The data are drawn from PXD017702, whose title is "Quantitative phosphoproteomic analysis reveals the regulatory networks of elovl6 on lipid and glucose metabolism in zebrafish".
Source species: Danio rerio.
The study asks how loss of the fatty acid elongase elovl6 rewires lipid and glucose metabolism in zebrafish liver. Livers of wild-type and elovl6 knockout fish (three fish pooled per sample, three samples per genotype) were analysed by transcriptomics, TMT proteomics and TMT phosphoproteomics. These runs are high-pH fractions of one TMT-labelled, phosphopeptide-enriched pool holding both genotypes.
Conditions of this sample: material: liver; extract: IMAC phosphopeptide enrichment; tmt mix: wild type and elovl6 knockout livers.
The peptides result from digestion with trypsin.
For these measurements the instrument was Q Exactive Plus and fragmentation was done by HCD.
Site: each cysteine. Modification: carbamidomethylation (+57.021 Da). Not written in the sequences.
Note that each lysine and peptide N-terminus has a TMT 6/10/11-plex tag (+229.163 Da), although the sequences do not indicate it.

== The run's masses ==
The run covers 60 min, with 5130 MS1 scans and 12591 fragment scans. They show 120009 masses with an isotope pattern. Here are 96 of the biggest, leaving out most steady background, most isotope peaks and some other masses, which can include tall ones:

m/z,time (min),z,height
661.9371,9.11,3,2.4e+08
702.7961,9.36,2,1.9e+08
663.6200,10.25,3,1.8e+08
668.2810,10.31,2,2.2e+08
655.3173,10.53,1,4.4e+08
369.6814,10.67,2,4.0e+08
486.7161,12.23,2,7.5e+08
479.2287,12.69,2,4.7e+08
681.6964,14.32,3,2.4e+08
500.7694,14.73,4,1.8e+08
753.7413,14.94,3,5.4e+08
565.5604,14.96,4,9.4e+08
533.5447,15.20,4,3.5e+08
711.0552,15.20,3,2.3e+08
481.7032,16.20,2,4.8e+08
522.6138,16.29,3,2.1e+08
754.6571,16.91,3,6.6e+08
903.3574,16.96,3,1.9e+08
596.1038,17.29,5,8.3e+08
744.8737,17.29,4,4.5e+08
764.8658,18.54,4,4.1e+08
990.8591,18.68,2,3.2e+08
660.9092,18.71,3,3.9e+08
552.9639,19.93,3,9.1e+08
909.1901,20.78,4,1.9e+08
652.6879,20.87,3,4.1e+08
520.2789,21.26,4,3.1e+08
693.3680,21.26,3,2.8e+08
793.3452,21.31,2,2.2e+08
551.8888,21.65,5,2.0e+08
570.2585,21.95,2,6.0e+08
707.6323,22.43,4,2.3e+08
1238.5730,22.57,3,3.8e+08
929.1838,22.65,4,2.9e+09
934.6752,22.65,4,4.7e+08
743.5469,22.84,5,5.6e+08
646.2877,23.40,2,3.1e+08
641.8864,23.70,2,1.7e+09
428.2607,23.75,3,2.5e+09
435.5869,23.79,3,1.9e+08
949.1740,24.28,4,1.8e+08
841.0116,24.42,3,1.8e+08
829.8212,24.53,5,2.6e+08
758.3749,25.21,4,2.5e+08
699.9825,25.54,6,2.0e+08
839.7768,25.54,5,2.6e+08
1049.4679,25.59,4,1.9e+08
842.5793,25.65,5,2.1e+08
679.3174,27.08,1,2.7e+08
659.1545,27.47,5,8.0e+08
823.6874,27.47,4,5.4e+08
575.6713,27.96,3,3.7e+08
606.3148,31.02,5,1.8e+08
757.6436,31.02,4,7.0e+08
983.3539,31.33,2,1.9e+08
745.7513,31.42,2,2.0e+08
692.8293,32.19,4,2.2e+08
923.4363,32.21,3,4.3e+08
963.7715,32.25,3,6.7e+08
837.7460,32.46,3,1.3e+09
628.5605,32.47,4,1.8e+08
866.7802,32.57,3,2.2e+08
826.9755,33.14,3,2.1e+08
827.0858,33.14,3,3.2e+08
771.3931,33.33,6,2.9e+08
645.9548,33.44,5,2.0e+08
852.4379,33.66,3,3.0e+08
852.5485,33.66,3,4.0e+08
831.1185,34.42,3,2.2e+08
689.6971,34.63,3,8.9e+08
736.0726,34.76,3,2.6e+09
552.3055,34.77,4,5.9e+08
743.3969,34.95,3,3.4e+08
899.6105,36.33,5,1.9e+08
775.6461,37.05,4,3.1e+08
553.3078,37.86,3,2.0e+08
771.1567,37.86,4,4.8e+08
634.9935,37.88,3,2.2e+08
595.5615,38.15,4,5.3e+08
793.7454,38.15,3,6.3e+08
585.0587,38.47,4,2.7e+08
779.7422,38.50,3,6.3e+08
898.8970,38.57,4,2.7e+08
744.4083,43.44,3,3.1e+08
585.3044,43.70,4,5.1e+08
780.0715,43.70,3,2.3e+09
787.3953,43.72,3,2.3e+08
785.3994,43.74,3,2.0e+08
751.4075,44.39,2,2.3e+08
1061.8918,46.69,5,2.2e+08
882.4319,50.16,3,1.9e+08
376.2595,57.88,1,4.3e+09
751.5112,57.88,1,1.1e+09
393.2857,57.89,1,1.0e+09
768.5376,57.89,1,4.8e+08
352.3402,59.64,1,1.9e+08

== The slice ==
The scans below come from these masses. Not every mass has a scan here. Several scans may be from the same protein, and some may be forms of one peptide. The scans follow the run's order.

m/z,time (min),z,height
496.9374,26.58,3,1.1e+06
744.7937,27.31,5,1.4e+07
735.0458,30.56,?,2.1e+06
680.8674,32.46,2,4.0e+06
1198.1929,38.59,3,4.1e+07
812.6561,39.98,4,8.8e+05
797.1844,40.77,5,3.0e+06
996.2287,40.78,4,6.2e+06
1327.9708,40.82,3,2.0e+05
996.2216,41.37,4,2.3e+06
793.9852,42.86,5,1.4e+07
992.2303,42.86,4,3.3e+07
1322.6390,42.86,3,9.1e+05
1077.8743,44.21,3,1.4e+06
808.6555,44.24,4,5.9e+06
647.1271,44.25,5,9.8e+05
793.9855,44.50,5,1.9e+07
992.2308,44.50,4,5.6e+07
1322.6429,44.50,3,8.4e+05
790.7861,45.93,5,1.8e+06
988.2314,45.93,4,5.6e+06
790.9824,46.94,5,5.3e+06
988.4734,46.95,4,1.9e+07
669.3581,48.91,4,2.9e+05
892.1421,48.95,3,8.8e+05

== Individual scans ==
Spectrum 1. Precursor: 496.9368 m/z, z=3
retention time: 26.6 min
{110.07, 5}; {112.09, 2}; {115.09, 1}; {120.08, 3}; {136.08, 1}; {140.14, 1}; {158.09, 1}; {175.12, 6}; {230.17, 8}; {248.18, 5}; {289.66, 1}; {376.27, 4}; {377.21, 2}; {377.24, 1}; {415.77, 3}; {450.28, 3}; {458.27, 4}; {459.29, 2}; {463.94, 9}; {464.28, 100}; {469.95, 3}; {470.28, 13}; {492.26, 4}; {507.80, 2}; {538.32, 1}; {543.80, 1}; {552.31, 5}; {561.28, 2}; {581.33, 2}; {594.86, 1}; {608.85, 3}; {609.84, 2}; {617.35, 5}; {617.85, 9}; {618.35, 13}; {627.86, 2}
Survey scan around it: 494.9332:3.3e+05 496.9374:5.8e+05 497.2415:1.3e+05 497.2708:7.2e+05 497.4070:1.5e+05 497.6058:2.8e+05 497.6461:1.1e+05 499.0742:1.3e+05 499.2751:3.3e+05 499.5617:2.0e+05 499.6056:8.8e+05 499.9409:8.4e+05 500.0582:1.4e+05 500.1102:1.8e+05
What each peak is: {"175.12": "y1", "415.77": "y5^2", "377.24": "b1", "492.26": "b2", "158.09": "y1-NH3", "450.28": "y6-H3PO4^2", "507.80": "y7-H3PO4^2", "561.28": "b3-H3PO4", "552.31": "b6-H3PO4^2", "608.85": "b7-H3PO4^2", "464.28": "precursor-H3PO4^3", "112.09": "Imm-R-NH3", "120.08": "Imm-F", "230.17": "intact tag"}
Candidate peptides: {"FDS(ph)QGKLR": "likely, 70%"}

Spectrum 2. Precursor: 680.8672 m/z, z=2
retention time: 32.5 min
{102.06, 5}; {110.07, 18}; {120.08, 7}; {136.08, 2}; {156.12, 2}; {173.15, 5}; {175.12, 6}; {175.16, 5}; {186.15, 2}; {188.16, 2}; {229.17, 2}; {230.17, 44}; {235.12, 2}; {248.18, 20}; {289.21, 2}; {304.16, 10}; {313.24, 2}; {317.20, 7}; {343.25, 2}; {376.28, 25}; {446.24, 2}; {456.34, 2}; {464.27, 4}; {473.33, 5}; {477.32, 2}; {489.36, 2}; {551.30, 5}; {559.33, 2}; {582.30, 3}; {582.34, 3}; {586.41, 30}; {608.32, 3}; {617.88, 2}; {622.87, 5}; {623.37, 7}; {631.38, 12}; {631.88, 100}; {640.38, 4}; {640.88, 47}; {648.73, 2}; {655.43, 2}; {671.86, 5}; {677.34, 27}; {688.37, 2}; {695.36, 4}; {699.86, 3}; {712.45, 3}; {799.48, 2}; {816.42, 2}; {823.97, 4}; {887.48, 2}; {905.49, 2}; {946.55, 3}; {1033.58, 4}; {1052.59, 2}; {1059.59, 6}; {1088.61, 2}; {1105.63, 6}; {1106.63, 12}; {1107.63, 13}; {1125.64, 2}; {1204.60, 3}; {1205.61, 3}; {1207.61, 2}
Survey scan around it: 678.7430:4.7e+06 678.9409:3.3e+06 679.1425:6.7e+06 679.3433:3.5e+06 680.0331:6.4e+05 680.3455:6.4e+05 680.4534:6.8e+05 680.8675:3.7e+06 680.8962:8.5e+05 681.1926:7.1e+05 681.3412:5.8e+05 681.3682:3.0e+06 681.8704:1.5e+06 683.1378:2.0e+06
What each peak is: {"376.28": "y1", "489.36": "y2", "586.41": "y3", "317.20": "b1", "464.27": "b2", "551.30": "b3", "608.32": "b4", "655.43": "y4-H3PO4", "712.45": "y5-H3PO4", "799.48": "y6-H3PO4", "946.55": "y7-H3PO4", "677.34": "b5-H3PO4", "887.48": "b7-H3PO4", "289.21": "a1", "631.88": "precursor-H3PO4^2", "671.86": "precursor-H2O^2", "120.08": "Imm-F", "230.17": "intact tag"}
Candidate peptides: {"SFSGS(ph)PLK": "confident, 99%"}

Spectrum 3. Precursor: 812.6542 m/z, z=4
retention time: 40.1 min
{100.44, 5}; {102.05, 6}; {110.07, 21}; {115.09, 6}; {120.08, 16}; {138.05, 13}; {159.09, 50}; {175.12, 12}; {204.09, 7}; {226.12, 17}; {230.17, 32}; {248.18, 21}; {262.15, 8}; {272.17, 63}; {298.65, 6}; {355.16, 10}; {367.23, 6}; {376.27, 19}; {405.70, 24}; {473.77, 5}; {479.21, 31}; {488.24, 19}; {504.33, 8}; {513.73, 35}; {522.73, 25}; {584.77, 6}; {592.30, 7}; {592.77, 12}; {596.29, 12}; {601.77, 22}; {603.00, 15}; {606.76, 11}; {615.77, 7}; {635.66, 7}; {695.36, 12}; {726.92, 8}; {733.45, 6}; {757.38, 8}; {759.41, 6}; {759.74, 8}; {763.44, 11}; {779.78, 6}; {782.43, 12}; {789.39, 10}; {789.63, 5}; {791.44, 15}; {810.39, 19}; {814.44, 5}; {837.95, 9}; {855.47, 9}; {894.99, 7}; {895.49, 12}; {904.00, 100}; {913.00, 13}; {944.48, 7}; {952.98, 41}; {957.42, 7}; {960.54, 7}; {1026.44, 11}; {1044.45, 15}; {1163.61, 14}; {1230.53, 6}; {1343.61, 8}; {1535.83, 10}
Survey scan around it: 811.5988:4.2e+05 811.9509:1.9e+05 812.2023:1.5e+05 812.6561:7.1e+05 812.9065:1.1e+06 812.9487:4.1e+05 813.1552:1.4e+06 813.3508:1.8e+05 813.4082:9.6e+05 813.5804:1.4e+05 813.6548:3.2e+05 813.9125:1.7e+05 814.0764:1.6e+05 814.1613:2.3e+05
What each peak is: {"175.12": "y1", "272.17": "y2", "952.98": "y14^2", "635.66": "y14^3", "367.23": "b1", "596.29": "b3", "298.65": "b3^2", "695.36": "b4", "810.39": "b5", "405.70": "b5^2", "957.42": "b6", "479.21": "b6^2", "1044.45": "b7", "522.73": "b7^2", "1230.53": "b8", "615.77": "b8^2", "1343.61": "b9", "726.92": "y11-H3PO4^2", "791.44": "y12-H3PO4^2", "855.47": "y13-H3PO4^2", "904.00": "y14-H3PO4^2", "944.48": "y14-NH3^2", "960.54": "y15-H3PO4^2", "1026.44": "b7-H2O", "513.73": "b7-H2O^2", "606.76": "b8-H2O^2", "226.12": "int PQ", "355.16": "int PQE", "102.05": "Imm-E", "110.07": "Imm-H", "159.09": "Imm-W", "230.17": "intact tag"}
Candidate peptides: {"HNDVDM(ox)SWIPQETLNQINKAS(ph)PR": "probable, 95%"}

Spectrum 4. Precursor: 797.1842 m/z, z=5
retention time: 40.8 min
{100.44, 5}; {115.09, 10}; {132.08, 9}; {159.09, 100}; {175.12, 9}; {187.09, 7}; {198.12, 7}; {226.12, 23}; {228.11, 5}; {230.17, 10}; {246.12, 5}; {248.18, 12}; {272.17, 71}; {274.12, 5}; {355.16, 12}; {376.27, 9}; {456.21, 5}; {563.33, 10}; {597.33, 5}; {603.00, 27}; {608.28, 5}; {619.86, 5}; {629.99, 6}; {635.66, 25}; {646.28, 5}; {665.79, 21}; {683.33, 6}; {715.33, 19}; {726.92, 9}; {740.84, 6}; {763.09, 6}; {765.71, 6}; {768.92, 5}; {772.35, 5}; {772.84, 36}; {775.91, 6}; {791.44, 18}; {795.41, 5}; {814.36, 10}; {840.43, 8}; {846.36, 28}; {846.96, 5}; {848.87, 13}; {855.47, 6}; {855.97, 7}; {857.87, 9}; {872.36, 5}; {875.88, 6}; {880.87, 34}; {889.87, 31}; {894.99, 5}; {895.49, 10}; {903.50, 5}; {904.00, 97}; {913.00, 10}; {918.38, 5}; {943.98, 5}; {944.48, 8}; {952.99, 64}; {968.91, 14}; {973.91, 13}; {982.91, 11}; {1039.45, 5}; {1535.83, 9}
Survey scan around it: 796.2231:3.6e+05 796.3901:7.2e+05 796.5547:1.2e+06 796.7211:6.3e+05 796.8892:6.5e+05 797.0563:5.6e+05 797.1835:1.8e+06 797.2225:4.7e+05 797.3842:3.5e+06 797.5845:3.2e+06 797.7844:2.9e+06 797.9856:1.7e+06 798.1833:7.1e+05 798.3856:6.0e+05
Against scan 3, this peptide measures about 734.30 Da heavier. The peaks in common include scan 3's y1, y2, y14^2 and y14^3. Moved by the same mass, divided by the ion's charge: scan 3's b3^2 to 665.79 (b10^2 here), b5^2 to 772.84 (b12^2 here), b6^2 to 846.36 (b13^2 here), b7^2 to 889.87 (b14^2 here), b8^2 to 982.91 (b15^2 here).
What each peak is: {"175.12": "y1", "272.17": "y2", "775.91": "y11^2", "840.43": "y12^2", "952.99": "y14^2", "635.66": "y14^3", "608.28": "b9^2", "665.79": "b10^2", "715.33": "b11^2", "772.84": "b12^2", "846.36": "b13^2", "889.87": "b14^2", "982.91": "b15^2", "1039.45": "b16^2", "619.86": "y9-H3PO4^2", "726.92": "y11-H3PO4^2", "791.44": "y12-H3PO4^2", "855.47": "y13-H3PO4^2", "904.00": "y14-H3PO4^2", "943.98": "y14-H2O^2", "944.48": "y14-NH3^2", "880.87": "b14-H2O^2", "973.91": "b15-H2O^2", "198.12": "int PQ-CO", "226.12": "int PQ", "246.12": "int SW-CO", "274.12": "int SW", "355.16": "int PQE", "456.21": "int PQET", "683.33": "int PQETLN", "159.09": "Imm-W", "230.17": "intact tag", "855.97": "y13-H3PO4^2 iso1"}
Candidate peptides: {"VEM(ox)GTSNHNDVDM(ox)SWIPQETLNQINKAS(ph)PR": "probable, 90%"}

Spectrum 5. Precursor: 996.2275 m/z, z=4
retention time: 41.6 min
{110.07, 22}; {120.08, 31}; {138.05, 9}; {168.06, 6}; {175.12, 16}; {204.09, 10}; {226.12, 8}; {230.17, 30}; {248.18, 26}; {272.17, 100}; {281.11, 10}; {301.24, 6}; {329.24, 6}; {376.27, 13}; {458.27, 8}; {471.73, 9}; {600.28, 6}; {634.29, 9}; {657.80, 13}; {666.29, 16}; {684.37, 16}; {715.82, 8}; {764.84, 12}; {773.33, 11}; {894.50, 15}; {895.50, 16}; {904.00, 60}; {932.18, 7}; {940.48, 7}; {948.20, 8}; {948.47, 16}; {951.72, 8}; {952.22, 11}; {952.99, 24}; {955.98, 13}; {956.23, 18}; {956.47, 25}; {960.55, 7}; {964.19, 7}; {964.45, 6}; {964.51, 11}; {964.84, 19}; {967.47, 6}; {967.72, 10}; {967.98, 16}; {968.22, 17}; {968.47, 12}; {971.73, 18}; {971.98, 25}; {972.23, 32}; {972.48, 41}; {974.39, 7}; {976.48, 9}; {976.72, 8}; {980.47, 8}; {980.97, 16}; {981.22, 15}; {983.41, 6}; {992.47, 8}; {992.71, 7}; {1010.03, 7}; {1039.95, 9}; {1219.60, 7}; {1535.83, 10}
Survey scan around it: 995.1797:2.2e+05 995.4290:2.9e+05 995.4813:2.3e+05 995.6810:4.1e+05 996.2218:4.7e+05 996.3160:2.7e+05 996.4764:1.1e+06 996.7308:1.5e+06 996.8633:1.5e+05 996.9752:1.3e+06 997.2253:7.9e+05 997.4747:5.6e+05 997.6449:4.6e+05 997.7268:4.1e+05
Same neutral mass as scan 4, in a different charge state. The peaks in common include that scan's y1, y2 and y14^2.
What each peak is: {"175.12": "y1", "272.17": "y2", "952.99": "y14^2", "1219.60": "y18^2", "329.24": "b1", "964.45": "b7", "904.00": "y14-H3PO4^2", "960.55": "y15-H3PO4^2", "974.39": "b15-NH3^2", "301.24": "a1", "971.73": "precursor-H3PO4^4", "110.07": "Imm-H", "230.17": "intact tag", "971.98": "precursor-H3PO4^4 iso1", "972.23": "precursor-H3PO4^4 iso2", "972.48": "precursor-H3PO4^4 iso3"}
Candidate peptides: {"VEM(ox)GTSNHNDVDM(ox)SWIPQETLNQINKAS(ph)PR": "possible, 55%"}

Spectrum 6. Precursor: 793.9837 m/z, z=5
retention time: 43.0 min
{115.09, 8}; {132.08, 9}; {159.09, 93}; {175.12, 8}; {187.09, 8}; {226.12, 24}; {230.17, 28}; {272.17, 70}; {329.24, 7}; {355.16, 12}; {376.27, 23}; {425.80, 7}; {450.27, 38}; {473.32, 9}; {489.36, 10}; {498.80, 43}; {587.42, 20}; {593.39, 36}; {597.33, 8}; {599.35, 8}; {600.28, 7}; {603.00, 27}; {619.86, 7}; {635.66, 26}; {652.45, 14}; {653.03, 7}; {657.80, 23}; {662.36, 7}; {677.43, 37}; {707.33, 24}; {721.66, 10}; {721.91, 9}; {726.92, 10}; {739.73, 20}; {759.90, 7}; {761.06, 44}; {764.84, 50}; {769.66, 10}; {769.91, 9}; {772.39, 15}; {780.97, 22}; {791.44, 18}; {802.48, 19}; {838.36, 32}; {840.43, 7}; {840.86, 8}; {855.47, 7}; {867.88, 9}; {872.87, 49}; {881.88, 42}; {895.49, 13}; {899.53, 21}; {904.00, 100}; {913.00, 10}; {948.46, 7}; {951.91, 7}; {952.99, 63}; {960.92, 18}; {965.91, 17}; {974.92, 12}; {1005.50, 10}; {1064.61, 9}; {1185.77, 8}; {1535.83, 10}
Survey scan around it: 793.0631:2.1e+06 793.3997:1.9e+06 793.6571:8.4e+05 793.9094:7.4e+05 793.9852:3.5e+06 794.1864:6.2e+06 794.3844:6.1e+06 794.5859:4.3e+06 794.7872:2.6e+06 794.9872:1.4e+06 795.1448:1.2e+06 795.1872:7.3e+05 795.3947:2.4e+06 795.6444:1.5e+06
Against scan 4, the neutral mass is about 16.00 Da lighter. Recurring here: scan 4's y1, y2, y12^2, y14^2 and y14^3. Moved by the same mass, divided by the ion's charge: that scan's b9^2 to 600.28, b10^2 to 657.80, b11^2 to 707.33, b12^2 to 764.84, b13^2 to 838.36.
What each peak is: {"175.12": "y1", "272.17": "y2", "840.43": "y12^2", "952.99": "y14^2", "635.66": "y14^3", "329.24": "b1", "948.46": "b7", "600.28": "b9^2", "657.80": "b10^2", "707.33": "b11^2", "764.84": "b12^2", "838.36": "b13^2", "881.88": "b14^2", "974.92": "b15^2", "619.86": "y9-H3PO4^2", "726.92": "y11-H3PO4^2", "791.44": "y12-H3PO4^2", "855.47": "y13-H3PO4^2", "904.00": "y14-H3PO4^2", "872.87": "b14-H2O^2", "965.91": "b15-H2O^2", "226.12": "int PQ", "355.16": "int PQE", "159.09": "Imm-W", "230.17": "intact tag"}
Candidate peptides: {"VEMGTSNHNDVDM(ox)SWIPQETLNQINKAS(ph)PR": "confident, 98%"}

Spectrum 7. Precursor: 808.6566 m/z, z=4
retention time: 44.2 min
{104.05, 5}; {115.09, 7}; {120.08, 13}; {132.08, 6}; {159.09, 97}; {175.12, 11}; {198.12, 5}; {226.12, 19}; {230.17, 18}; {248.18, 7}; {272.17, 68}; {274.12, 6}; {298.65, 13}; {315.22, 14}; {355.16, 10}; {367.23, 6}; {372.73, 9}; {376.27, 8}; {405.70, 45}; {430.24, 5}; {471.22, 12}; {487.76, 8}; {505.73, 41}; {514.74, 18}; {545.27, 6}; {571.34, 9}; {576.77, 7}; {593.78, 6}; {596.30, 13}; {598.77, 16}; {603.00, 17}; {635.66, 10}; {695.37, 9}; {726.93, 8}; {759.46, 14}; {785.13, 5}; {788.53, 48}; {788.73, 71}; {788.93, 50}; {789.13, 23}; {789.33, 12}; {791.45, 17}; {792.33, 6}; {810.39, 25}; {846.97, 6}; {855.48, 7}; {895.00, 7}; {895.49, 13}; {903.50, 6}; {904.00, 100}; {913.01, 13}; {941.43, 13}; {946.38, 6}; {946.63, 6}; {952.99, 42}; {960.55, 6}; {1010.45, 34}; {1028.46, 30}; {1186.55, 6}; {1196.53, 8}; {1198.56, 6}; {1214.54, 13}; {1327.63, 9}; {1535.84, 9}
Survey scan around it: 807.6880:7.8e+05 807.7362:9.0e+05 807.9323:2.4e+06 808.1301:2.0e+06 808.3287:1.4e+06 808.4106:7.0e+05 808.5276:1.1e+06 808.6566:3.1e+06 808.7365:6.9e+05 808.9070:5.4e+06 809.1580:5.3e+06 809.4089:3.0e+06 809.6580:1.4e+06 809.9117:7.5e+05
Compared with scan 3, the neutral mass is about 15.99 Da lighter. The peaks in common include scan 3's b3^2, b4, b5, b5^2, y1, y2, y14^2 and y14^3. Moved by the same mass, divided by the ion's charge: scan 3's b6 to 941.43, b6^2 to 471.22, b7 to 1028.46, b7^2 to 514.74, b8 to 1214.54.
What each peak is: {"175.12": "y1", "272.17": "y2", "952.99": "y14^2", "635.66": "y14^3", "367.23": "b1", "596.30": "b3", "298.65": "b3^2", "695.37": "b4", "810.39": "b5", "405.70": "b5^2", "941.43": "b6", "471.22": "b6^2", "1028.46": "b7", "514.74": "b7^2", "1214.54": "b8", "1327.63": "b9", "726.93": "y11-H3PO4^2", "791.45": "y12-H3PO4^2", "855.48": "y13-H3PO4^2", "904.00": "y14-H3PO4^2", "960.55": "y15-H3PO4^2", "1010.45": "b7-H2O", "505.73": "b7-H2O^2", "1196.53": "b8-H2O", "598.77": "b8-H2O^2", "1186.55": "a8", "198.12": "int PQ-CO", "226.12": "int PQ", "274.12": "int SW", "355.16": "int PQE", "104.05": "Imm-M", "159.09": "Imm-W", "230.17": "intact tag"}
Candidate peptides: {"HNDVDMSWIPQETLNQINKAS(ph)PR": "probable, 85%", "HNDVDMSWIPQET(ph)LNQINKASPR": "unlikely, 10%"}
The fragments leave the site open.

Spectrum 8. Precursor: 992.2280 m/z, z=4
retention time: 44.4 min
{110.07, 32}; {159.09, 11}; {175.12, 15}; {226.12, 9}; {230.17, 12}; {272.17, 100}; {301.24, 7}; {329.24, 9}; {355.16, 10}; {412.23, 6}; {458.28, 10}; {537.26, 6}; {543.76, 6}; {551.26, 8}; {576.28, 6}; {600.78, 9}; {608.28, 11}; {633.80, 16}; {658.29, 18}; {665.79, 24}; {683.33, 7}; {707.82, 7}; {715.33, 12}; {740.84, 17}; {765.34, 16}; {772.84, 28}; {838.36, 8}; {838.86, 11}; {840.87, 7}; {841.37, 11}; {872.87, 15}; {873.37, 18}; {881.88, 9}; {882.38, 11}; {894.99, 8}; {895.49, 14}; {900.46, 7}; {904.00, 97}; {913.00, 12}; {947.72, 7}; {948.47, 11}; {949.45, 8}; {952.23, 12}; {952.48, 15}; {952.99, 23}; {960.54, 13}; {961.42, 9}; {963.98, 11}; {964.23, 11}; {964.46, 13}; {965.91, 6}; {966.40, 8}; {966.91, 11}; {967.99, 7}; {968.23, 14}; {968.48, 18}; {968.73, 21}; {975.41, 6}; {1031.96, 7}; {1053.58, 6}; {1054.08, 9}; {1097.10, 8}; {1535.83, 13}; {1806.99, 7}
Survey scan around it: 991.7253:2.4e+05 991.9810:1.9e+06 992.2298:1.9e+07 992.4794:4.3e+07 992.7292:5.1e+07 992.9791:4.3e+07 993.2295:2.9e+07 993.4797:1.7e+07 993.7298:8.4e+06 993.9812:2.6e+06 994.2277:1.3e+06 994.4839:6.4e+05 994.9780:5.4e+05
The same neutral mass as scan 6, at another charge. A modification may sit on another residue here, which would move the fragments between the two sites. The peaks in common include that scan's b1, b13^2, b14^2, y1, y2 and y14^2.
What each peak is: {"175.12": "y1", "272.17": "y2", "952.99": "y14^2", "329.24": "b1", "458.28": "b2", "964.46": "b7", "551.26": "b8^2", "608.28": "b9^2", "665.79": "b10^2", "715.33": "b11^2", "772.84": "b12^2", "838.36": "b13^2", "881.88": "b14^2", "412.23": "y4-H3PO4", "1806.99": "y14-H3PO4", "904.00": "y14-H3PO4^2", "960.54": "y15-H3PO4^2", "1053.58": "y16-H3PO4^2", "1097.10": "y17-H3PO4^2", "900.46": "b7-CH4SO", "872.87": "b14-H2O^2", "873.37": "b14-NH3^2", "965.91": "b15-H2O^2", "966.40": "b15-NH3^2", "301.24": "a1", "226.12": "int PQ", "355.16": "int PQE", "683.33": "int PQETLN", "110.07": "Imm-H", "159.09": "Imm-W", "230.17": "intact tag", "838.86": "b13^2 iso1", "882.38": "b14^2 iso1", "966.91": "b15-NH3^2 iso1", "1054.08": "y16-H3PO4^2 iso1"}
Candidate peptides: {"VEM(ox)GTSNHNDVDMSWIPQETLNQINKAS(ph)PR": "confident, 98%"}

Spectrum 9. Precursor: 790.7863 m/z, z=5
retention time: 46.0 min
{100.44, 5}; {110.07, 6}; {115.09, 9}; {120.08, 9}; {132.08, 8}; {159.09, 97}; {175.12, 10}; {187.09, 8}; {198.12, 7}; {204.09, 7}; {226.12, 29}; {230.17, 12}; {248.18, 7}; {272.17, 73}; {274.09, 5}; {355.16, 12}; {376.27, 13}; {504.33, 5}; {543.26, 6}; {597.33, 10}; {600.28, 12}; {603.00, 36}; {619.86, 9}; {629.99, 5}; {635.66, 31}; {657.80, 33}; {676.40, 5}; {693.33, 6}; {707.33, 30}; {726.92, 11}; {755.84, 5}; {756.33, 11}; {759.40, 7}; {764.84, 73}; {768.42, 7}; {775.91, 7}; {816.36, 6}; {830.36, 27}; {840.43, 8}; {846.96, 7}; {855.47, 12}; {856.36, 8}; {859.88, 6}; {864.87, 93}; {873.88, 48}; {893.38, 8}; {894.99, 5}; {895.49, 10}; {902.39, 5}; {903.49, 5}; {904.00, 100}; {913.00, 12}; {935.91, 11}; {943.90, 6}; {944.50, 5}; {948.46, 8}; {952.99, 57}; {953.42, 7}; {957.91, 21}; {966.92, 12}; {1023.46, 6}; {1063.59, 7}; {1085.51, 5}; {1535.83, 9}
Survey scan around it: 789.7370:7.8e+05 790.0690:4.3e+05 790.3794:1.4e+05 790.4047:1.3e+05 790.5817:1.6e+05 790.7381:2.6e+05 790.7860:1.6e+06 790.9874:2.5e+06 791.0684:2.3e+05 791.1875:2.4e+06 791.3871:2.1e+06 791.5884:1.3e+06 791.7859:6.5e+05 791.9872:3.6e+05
Relative to scan 6, this peptide measures about 15.99 Da lighter. Recurring here: that scan's b10^2, b11^2, b12^2, y1, y2, y12^2, y14^2 and y14^3. Shifted by that mass, divided by the ion's charge: scan 6's b13^2 to 830.36, b14^2 to 873.88, b15^2 to 966.92.
What each peak is: {"175.12": "y1", "272.17": "y2", "775.91": "y11^2", "840.43": "y12^2", "952.99": "y14^2", "635.66": "y14^3", "948.46": "b7", "1085.51": "b8", "543.26": "b8^2", "600.28": "b9^2", "657.80": "b10^2", "707.33": "b11^2", "764.84": "b12^2", "830.36": "b13^2", "873.88": "b14^2", "966.92": "b15^2", "1023.46": "b16^2", "619.86": "y9-H3PO4^2", "676.40": "y10-H3PO4^2", "726.92": "y11-H3PO4^2", "855.47": "y13-H3PO4^2", "904.00": "y14-H3PO4^2", "755.84": "b12-H2O^2", "756.33": "b12-NH3^2", "864.87": "b14-H2O^2", "957.91": "b15-H2O^2", "198.12": "int PQ-CO", "226.12": "int PQ", "355.16": "int PQE", "110.07": "Imm-H", "159.09": "Imm-W", "230.17": "intact tag"}
Candidate peptides: {"VEMGTSNHNDVDMSWIPQETLNQINKAS(ph)PR": "confident, 99%"}

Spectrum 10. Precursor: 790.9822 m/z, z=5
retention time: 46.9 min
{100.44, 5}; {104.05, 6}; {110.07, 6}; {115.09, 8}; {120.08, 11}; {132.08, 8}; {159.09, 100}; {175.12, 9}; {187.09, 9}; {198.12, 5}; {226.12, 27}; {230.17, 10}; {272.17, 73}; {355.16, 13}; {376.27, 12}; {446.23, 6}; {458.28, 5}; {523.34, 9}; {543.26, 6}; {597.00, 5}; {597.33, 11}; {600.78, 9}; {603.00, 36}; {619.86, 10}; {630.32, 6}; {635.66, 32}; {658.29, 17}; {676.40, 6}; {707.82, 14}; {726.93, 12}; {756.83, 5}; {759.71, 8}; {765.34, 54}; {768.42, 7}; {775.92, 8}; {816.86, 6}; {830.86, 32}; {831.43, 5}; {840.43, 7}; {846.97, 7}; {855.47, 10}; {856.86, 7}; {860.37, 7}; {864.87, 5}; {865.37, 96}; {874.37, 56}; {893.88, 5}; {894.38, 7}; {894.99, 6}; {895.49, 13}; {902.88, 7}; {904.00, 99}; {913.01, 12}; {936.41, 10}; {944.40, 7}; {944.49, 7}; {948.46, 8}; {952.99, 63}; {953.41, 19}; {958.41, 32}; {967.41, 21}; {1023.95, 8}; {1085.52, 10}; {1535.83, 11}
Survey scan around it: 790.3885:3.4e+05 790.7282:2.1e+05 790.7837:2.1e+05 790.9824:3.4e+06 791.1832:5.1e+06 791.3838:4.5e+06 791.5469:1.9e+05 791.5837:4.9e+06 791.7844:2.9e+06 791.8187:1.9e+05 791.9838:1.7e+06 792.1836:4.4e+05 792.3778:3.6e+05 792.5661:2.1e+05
Relative to scan 9, the neutral mass is about 0.98 Da heavier. Shared peaks include scan 9's b8, b8^2, y1, y2, y11^2, y12^2, y14^2 and y14^3. Moved by the same mass, divided by the ion's charge: that scan's b9^2 to 600.78, b10^2 to 658.29, b11^2 to 707.82, b12^2 to 765.34, b13^2 to 830.86.
What each peak is: {"175.12": "y1", "272.17": "y2", "446.23": "y9^3", "775.92": "y11^2", "840.43": "y12^2", "952.99": "y14^2", "635.66": "y14^3", "458.28": "b2", "948.46": "b7", "1085.52": "b8", "543.26": "b8^2", "600.78": "b9^2", "658.29": "b10^2", "707.82": "b11^2", "765.34": "b12^2", "830.86": "b13^2", "874.37": "b14^2", "967.41": "b15^2", "1023.95": "b16^2", "619.86": "y9-H3PO4^2", "676.40": "y10-H3PO4^2", "726.93": "y11-H3PO4^2", "831.43": "y12-H2O^2", "855.47": "y13-H3PO4^2", "904.00": "y14-H3PO4^2", "756.83": "b12-NH3^2", "865.37": "b14-H2O^2", "958.41": "b15-H2O^2", "198.12": "int PQ-CO", "226.12": "int PQ", "355.16": "int PQE", "104.05": "Imm-M", "110.07": "Imm-H", "159.09": "Imm-W", "230.17": "intact tag"}
Candidate peptides: {"VEMGTSNHN(deam)DVDMSWIPQETLNQINKAS(ph)PR": "probable, 90%"}

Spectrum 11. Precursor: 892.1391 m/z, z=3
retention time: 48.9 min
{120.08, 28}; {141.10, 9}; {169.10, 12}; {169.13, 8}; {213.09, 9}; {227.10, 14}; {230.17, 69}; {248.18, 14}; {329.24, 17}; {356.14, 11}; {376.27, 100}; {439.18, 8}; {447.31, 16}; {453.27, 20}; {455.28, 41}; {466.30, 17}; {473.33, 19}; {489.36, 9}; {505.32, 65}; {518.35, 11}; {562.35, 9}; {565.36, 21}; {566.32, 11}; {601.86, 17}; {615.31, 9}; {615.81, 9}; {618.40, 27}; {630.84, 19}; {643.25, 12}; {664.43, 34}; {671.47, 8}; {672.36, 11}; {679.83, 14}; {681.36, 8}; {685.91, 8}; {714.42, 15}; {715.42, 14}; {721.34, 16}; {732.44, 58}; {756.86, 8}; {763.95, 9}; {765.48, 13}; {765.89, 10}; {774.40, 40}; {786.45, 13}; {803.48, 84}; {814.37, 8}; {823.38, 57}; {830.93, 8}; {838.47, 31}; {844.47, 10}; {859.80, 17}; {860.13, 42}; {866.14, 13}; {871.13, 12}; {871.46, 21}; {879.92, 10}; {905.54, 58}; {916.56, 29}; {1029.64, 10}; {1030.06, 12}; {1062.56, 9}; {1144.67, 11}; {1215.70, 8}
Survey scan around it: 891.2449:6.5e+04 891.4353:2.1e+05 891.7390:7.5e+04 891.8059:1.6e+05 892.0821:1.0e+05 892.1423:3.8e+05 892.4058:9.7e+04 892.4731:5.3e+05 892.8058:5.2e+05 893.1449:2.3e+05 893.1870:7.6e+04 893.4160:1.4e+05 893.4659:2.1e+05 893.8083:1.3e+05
What each peak is: {"376.27": "y1", "505.32": "y2", "618.40": "y3", "732.44": "y4", "803.48": "y5", "916.56": "y6", "1029.64": "y7", "1144.67": "y8", "1215.70": "y9", "329.24": "b1", "466.30": "b2", "565.36": "b3", "664.43": "b4", "765.48": "b5", "615.31": "b9^2", "679.83": "b10^2", "823.38": "b13^2", "879.92": "b14^2", "715.42": "y4-NH3", "786.45": "y5-NH3", "905.54": "b7-H3PO4", "453.27": "b7-H3PO4^2", "566.32": "b9-H3PO4^2", "630.84": "b10-H3PO4^2", "681.36": "b11-H3PO4^2", "721.34": "b11-H2O^2", "756.86": "b12-H2O^2", "774.40": "b13-H3PO4^2", "814.37": "b13-H2O^2", "830.93": "b14-H3PO4^2", "227.10": "int PE", "356.14": "int PEE", "643.25": "int PEETAD", "230.17": "intact tag", "615.81": "b9^2 iso1"}
Candidate peptides: {"VHVVTGT(ph)PEETADLLANLEK": "confident, 98%"}

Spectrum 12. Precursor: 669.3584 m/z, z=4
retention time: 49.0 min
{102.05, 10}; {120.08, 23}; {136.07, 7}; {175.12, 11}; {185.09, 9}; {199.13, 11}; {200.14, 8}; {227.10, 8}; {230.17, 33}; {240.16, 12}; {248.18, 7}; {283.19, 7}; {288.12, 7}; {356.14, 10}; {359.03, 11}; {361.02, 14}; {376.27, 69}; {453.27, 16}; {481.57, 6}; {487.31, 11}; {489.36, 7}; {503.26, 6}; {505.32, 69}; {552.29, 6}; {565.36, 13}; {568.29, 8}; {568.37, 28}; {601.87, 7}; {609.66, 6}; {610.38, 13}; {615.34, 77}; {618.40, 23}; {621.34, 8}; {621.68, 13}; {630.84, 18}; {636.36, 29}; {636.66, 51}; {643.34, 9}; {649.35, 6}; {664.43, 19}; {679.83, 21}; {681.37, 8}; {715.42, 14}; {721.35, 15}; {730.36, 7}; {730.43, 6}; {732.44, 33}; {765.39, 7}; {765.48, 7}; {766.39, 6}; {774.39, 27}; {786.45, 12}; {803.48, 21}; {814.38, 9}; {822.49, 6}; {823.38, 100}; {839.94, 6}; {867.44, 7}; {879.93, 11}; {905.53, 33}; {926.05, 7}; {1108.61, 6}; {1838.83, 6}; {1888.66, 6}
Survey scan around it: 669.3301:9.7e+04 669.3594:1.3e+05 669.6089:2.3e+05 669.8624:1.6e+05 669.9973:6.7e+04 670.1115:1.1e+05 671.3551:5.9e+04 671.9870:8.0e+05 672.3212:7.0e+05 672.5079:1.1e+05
The same neutral mass as scan 11, in a different charge state and at about the same time. The peaks in common include that scan's b10^2, b13^2, b14^2, y1, y2, y3, y4 and y5.
What each peak is: {"376.27": "y1", "505.32": "y2", "618.40": "y3", "732.44": "y4", "803.48": "y5", "565.36": "b3", "283.19": "b3^2", "664.43": "b4", "765.48": "b5", "822.49": "b6", "679.83": "b10^2", "730.36": "b11^2", "823.38": "b13^2", "879.93": "b14^2", "487.31": "y2-H2O", "715.42": "y4-NH3", "786.45": "y5-NH3", "905.53": "b7-H3PO4", "453.27": "b7-H3PO4^2", "630.84": "b10-H3PO4^2", "681.37": "b11-H3PO4^2", "721.35": "b11-H2O^2", "774.39": "b13-H3PO4^2", "814.38": "b13-H2O^2", "227.10": "int PE", "288.12": "int TAD", "356.14": "int PEE", "102.05": "Imm-E", "230.17": "intact tag"}
Candidate peptides: {"VHVVTGT(ph)PEETADLLANLEK": "confident, 99%"}

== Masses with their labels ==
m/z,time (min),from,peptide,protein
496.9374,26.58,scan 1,FDS(ph)QGKLR (uncertain),"pck2, if the peptide is right"
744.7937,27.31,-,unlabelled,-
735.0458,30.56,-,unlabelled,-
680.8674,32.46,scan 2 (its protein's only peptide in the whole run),SFSGS(ph)PLK,fbxo44.9 (rests on one peptide)
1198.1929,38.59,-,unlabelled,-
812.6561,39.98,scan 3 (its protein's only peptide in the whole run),HNDVDM(ox)SWIPQETLNQINKAS(ph)PR,ssr1 (rests on one peptide)
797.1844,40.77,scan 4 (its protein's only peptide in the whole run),VEM(ox)GTSNHNDVDM(ox)SWIPQETLNQINKAS(ph)PR,ssr1 (rests on one peptide)
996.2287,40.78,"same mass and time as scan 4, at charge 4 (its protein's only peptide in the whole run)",VEM(ox)GTSNHNDVDM(ox)SWIPQETLNQINKAS(ph)PR,ssr1 (rests on one peptide)
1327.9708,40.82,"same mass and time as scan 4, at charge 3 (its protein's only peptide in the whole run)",VEM(ox)GTSNHNDVDM(ox)SWIPQETLNQINKAS(ph)PR,ssr1 (rests on one peptide)
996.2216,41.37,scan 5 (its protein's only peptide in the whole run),VEM(ox)GTSNHNDVDM(ox)SWIPQETLNQINKAS(ph)PR (uncertain),"ssr1, if the peptide is right (rests on one peptide)"
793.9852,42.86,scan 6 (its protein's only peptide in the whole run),VEMGTSNHNDVDM(ox)SWIPQETLNQINKAS(ph)PR,ssr1 (rests on one peptide)
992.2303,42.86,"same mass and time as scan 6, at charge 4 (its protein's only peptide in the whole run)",VEMGTSNHNDVDM(ox)SWIPQETLNQINKAS(ph)PR,ssr1 (rests on one peptide)
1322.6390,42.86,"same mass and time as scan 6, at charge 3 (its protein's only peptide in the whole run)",VEMGTSNHNDVDM(ox)SWIPQETLNQINKAS(ph)PR,ssr1 (rests on one peptide)
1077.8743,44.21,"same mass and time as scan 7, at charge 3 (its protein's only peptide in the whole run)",HNDVDMSWIPQETLNQINKAS(ph)PR (site uncertain),ssr1 (rests on one peptide)
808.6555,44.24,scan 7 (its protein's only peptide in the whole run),HNDVDMSWIPQETLNQINKAS(ph)PR (site uncertain),ssr1 (rests on one peptide)
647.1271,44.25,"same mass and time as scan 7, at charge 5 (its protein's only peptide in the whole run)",HNDVDMSWIPQETLNQINKAS(ph)PR (site uncertain),ssr1 (rests on one peptide)
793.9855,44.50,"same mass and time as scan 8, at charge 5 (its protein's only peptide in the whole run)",VEM(ox)GTSNHNDVDMSWIPQETLNQINKAS(ph)PR,ssr1 (rests on one peptide)
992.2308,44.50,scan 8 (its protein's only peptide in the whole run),VEM(ox)GTSNHNDVDMSWIPQETLNQINKAS(ph)PR,ssr1 (rests on one peptide)
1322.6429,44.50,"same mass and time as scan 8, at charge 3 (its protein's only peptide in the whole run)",VEM(ox)GTSNHNDVDMSWIPQETLNQINKAS(ph)PR,ssr1 (rests on one peptide)
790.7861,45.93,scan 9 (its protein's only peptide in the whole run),VEMGTSNHNDVDMSWIPQETLNQINKAS(ph)PR,ssr1 (rests on one peptide)
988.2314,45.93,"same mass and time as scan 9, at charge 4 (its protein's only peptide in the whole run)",VEMGTSNHNDVDMSWIPQETLNQINKAS(ph)PR,ssr1 (rests on one peptide)
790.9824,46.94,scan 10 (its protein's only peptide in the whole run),VEMGTSNHN(deam)DVDMSWIPQETLNQINKAS(ph)PR,ssr1 (rests on one peptide)
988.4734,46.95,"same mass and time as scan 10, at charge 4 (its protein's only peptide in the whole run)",VEMGTSNHN(deam)DVDMSWIPQETLNQINKAS(ph)PR,ssr1 (rests on one peptide)
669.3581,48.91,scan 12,VHVVTGT(ph)PEETADLLANLEK,pck2
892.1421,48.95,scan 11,VHVVTGT(ph)PEETADLLANLEK,pck2

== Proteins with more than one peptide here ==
- Scans 3, 4, 6, 7, 8, 9 and 10: 2 peptides of Translocon-associated protein subunit alpha (ssr1, Q8AWW3). These scans cover residues 245-274 of its 290 residues. Scan 5 may belong here too.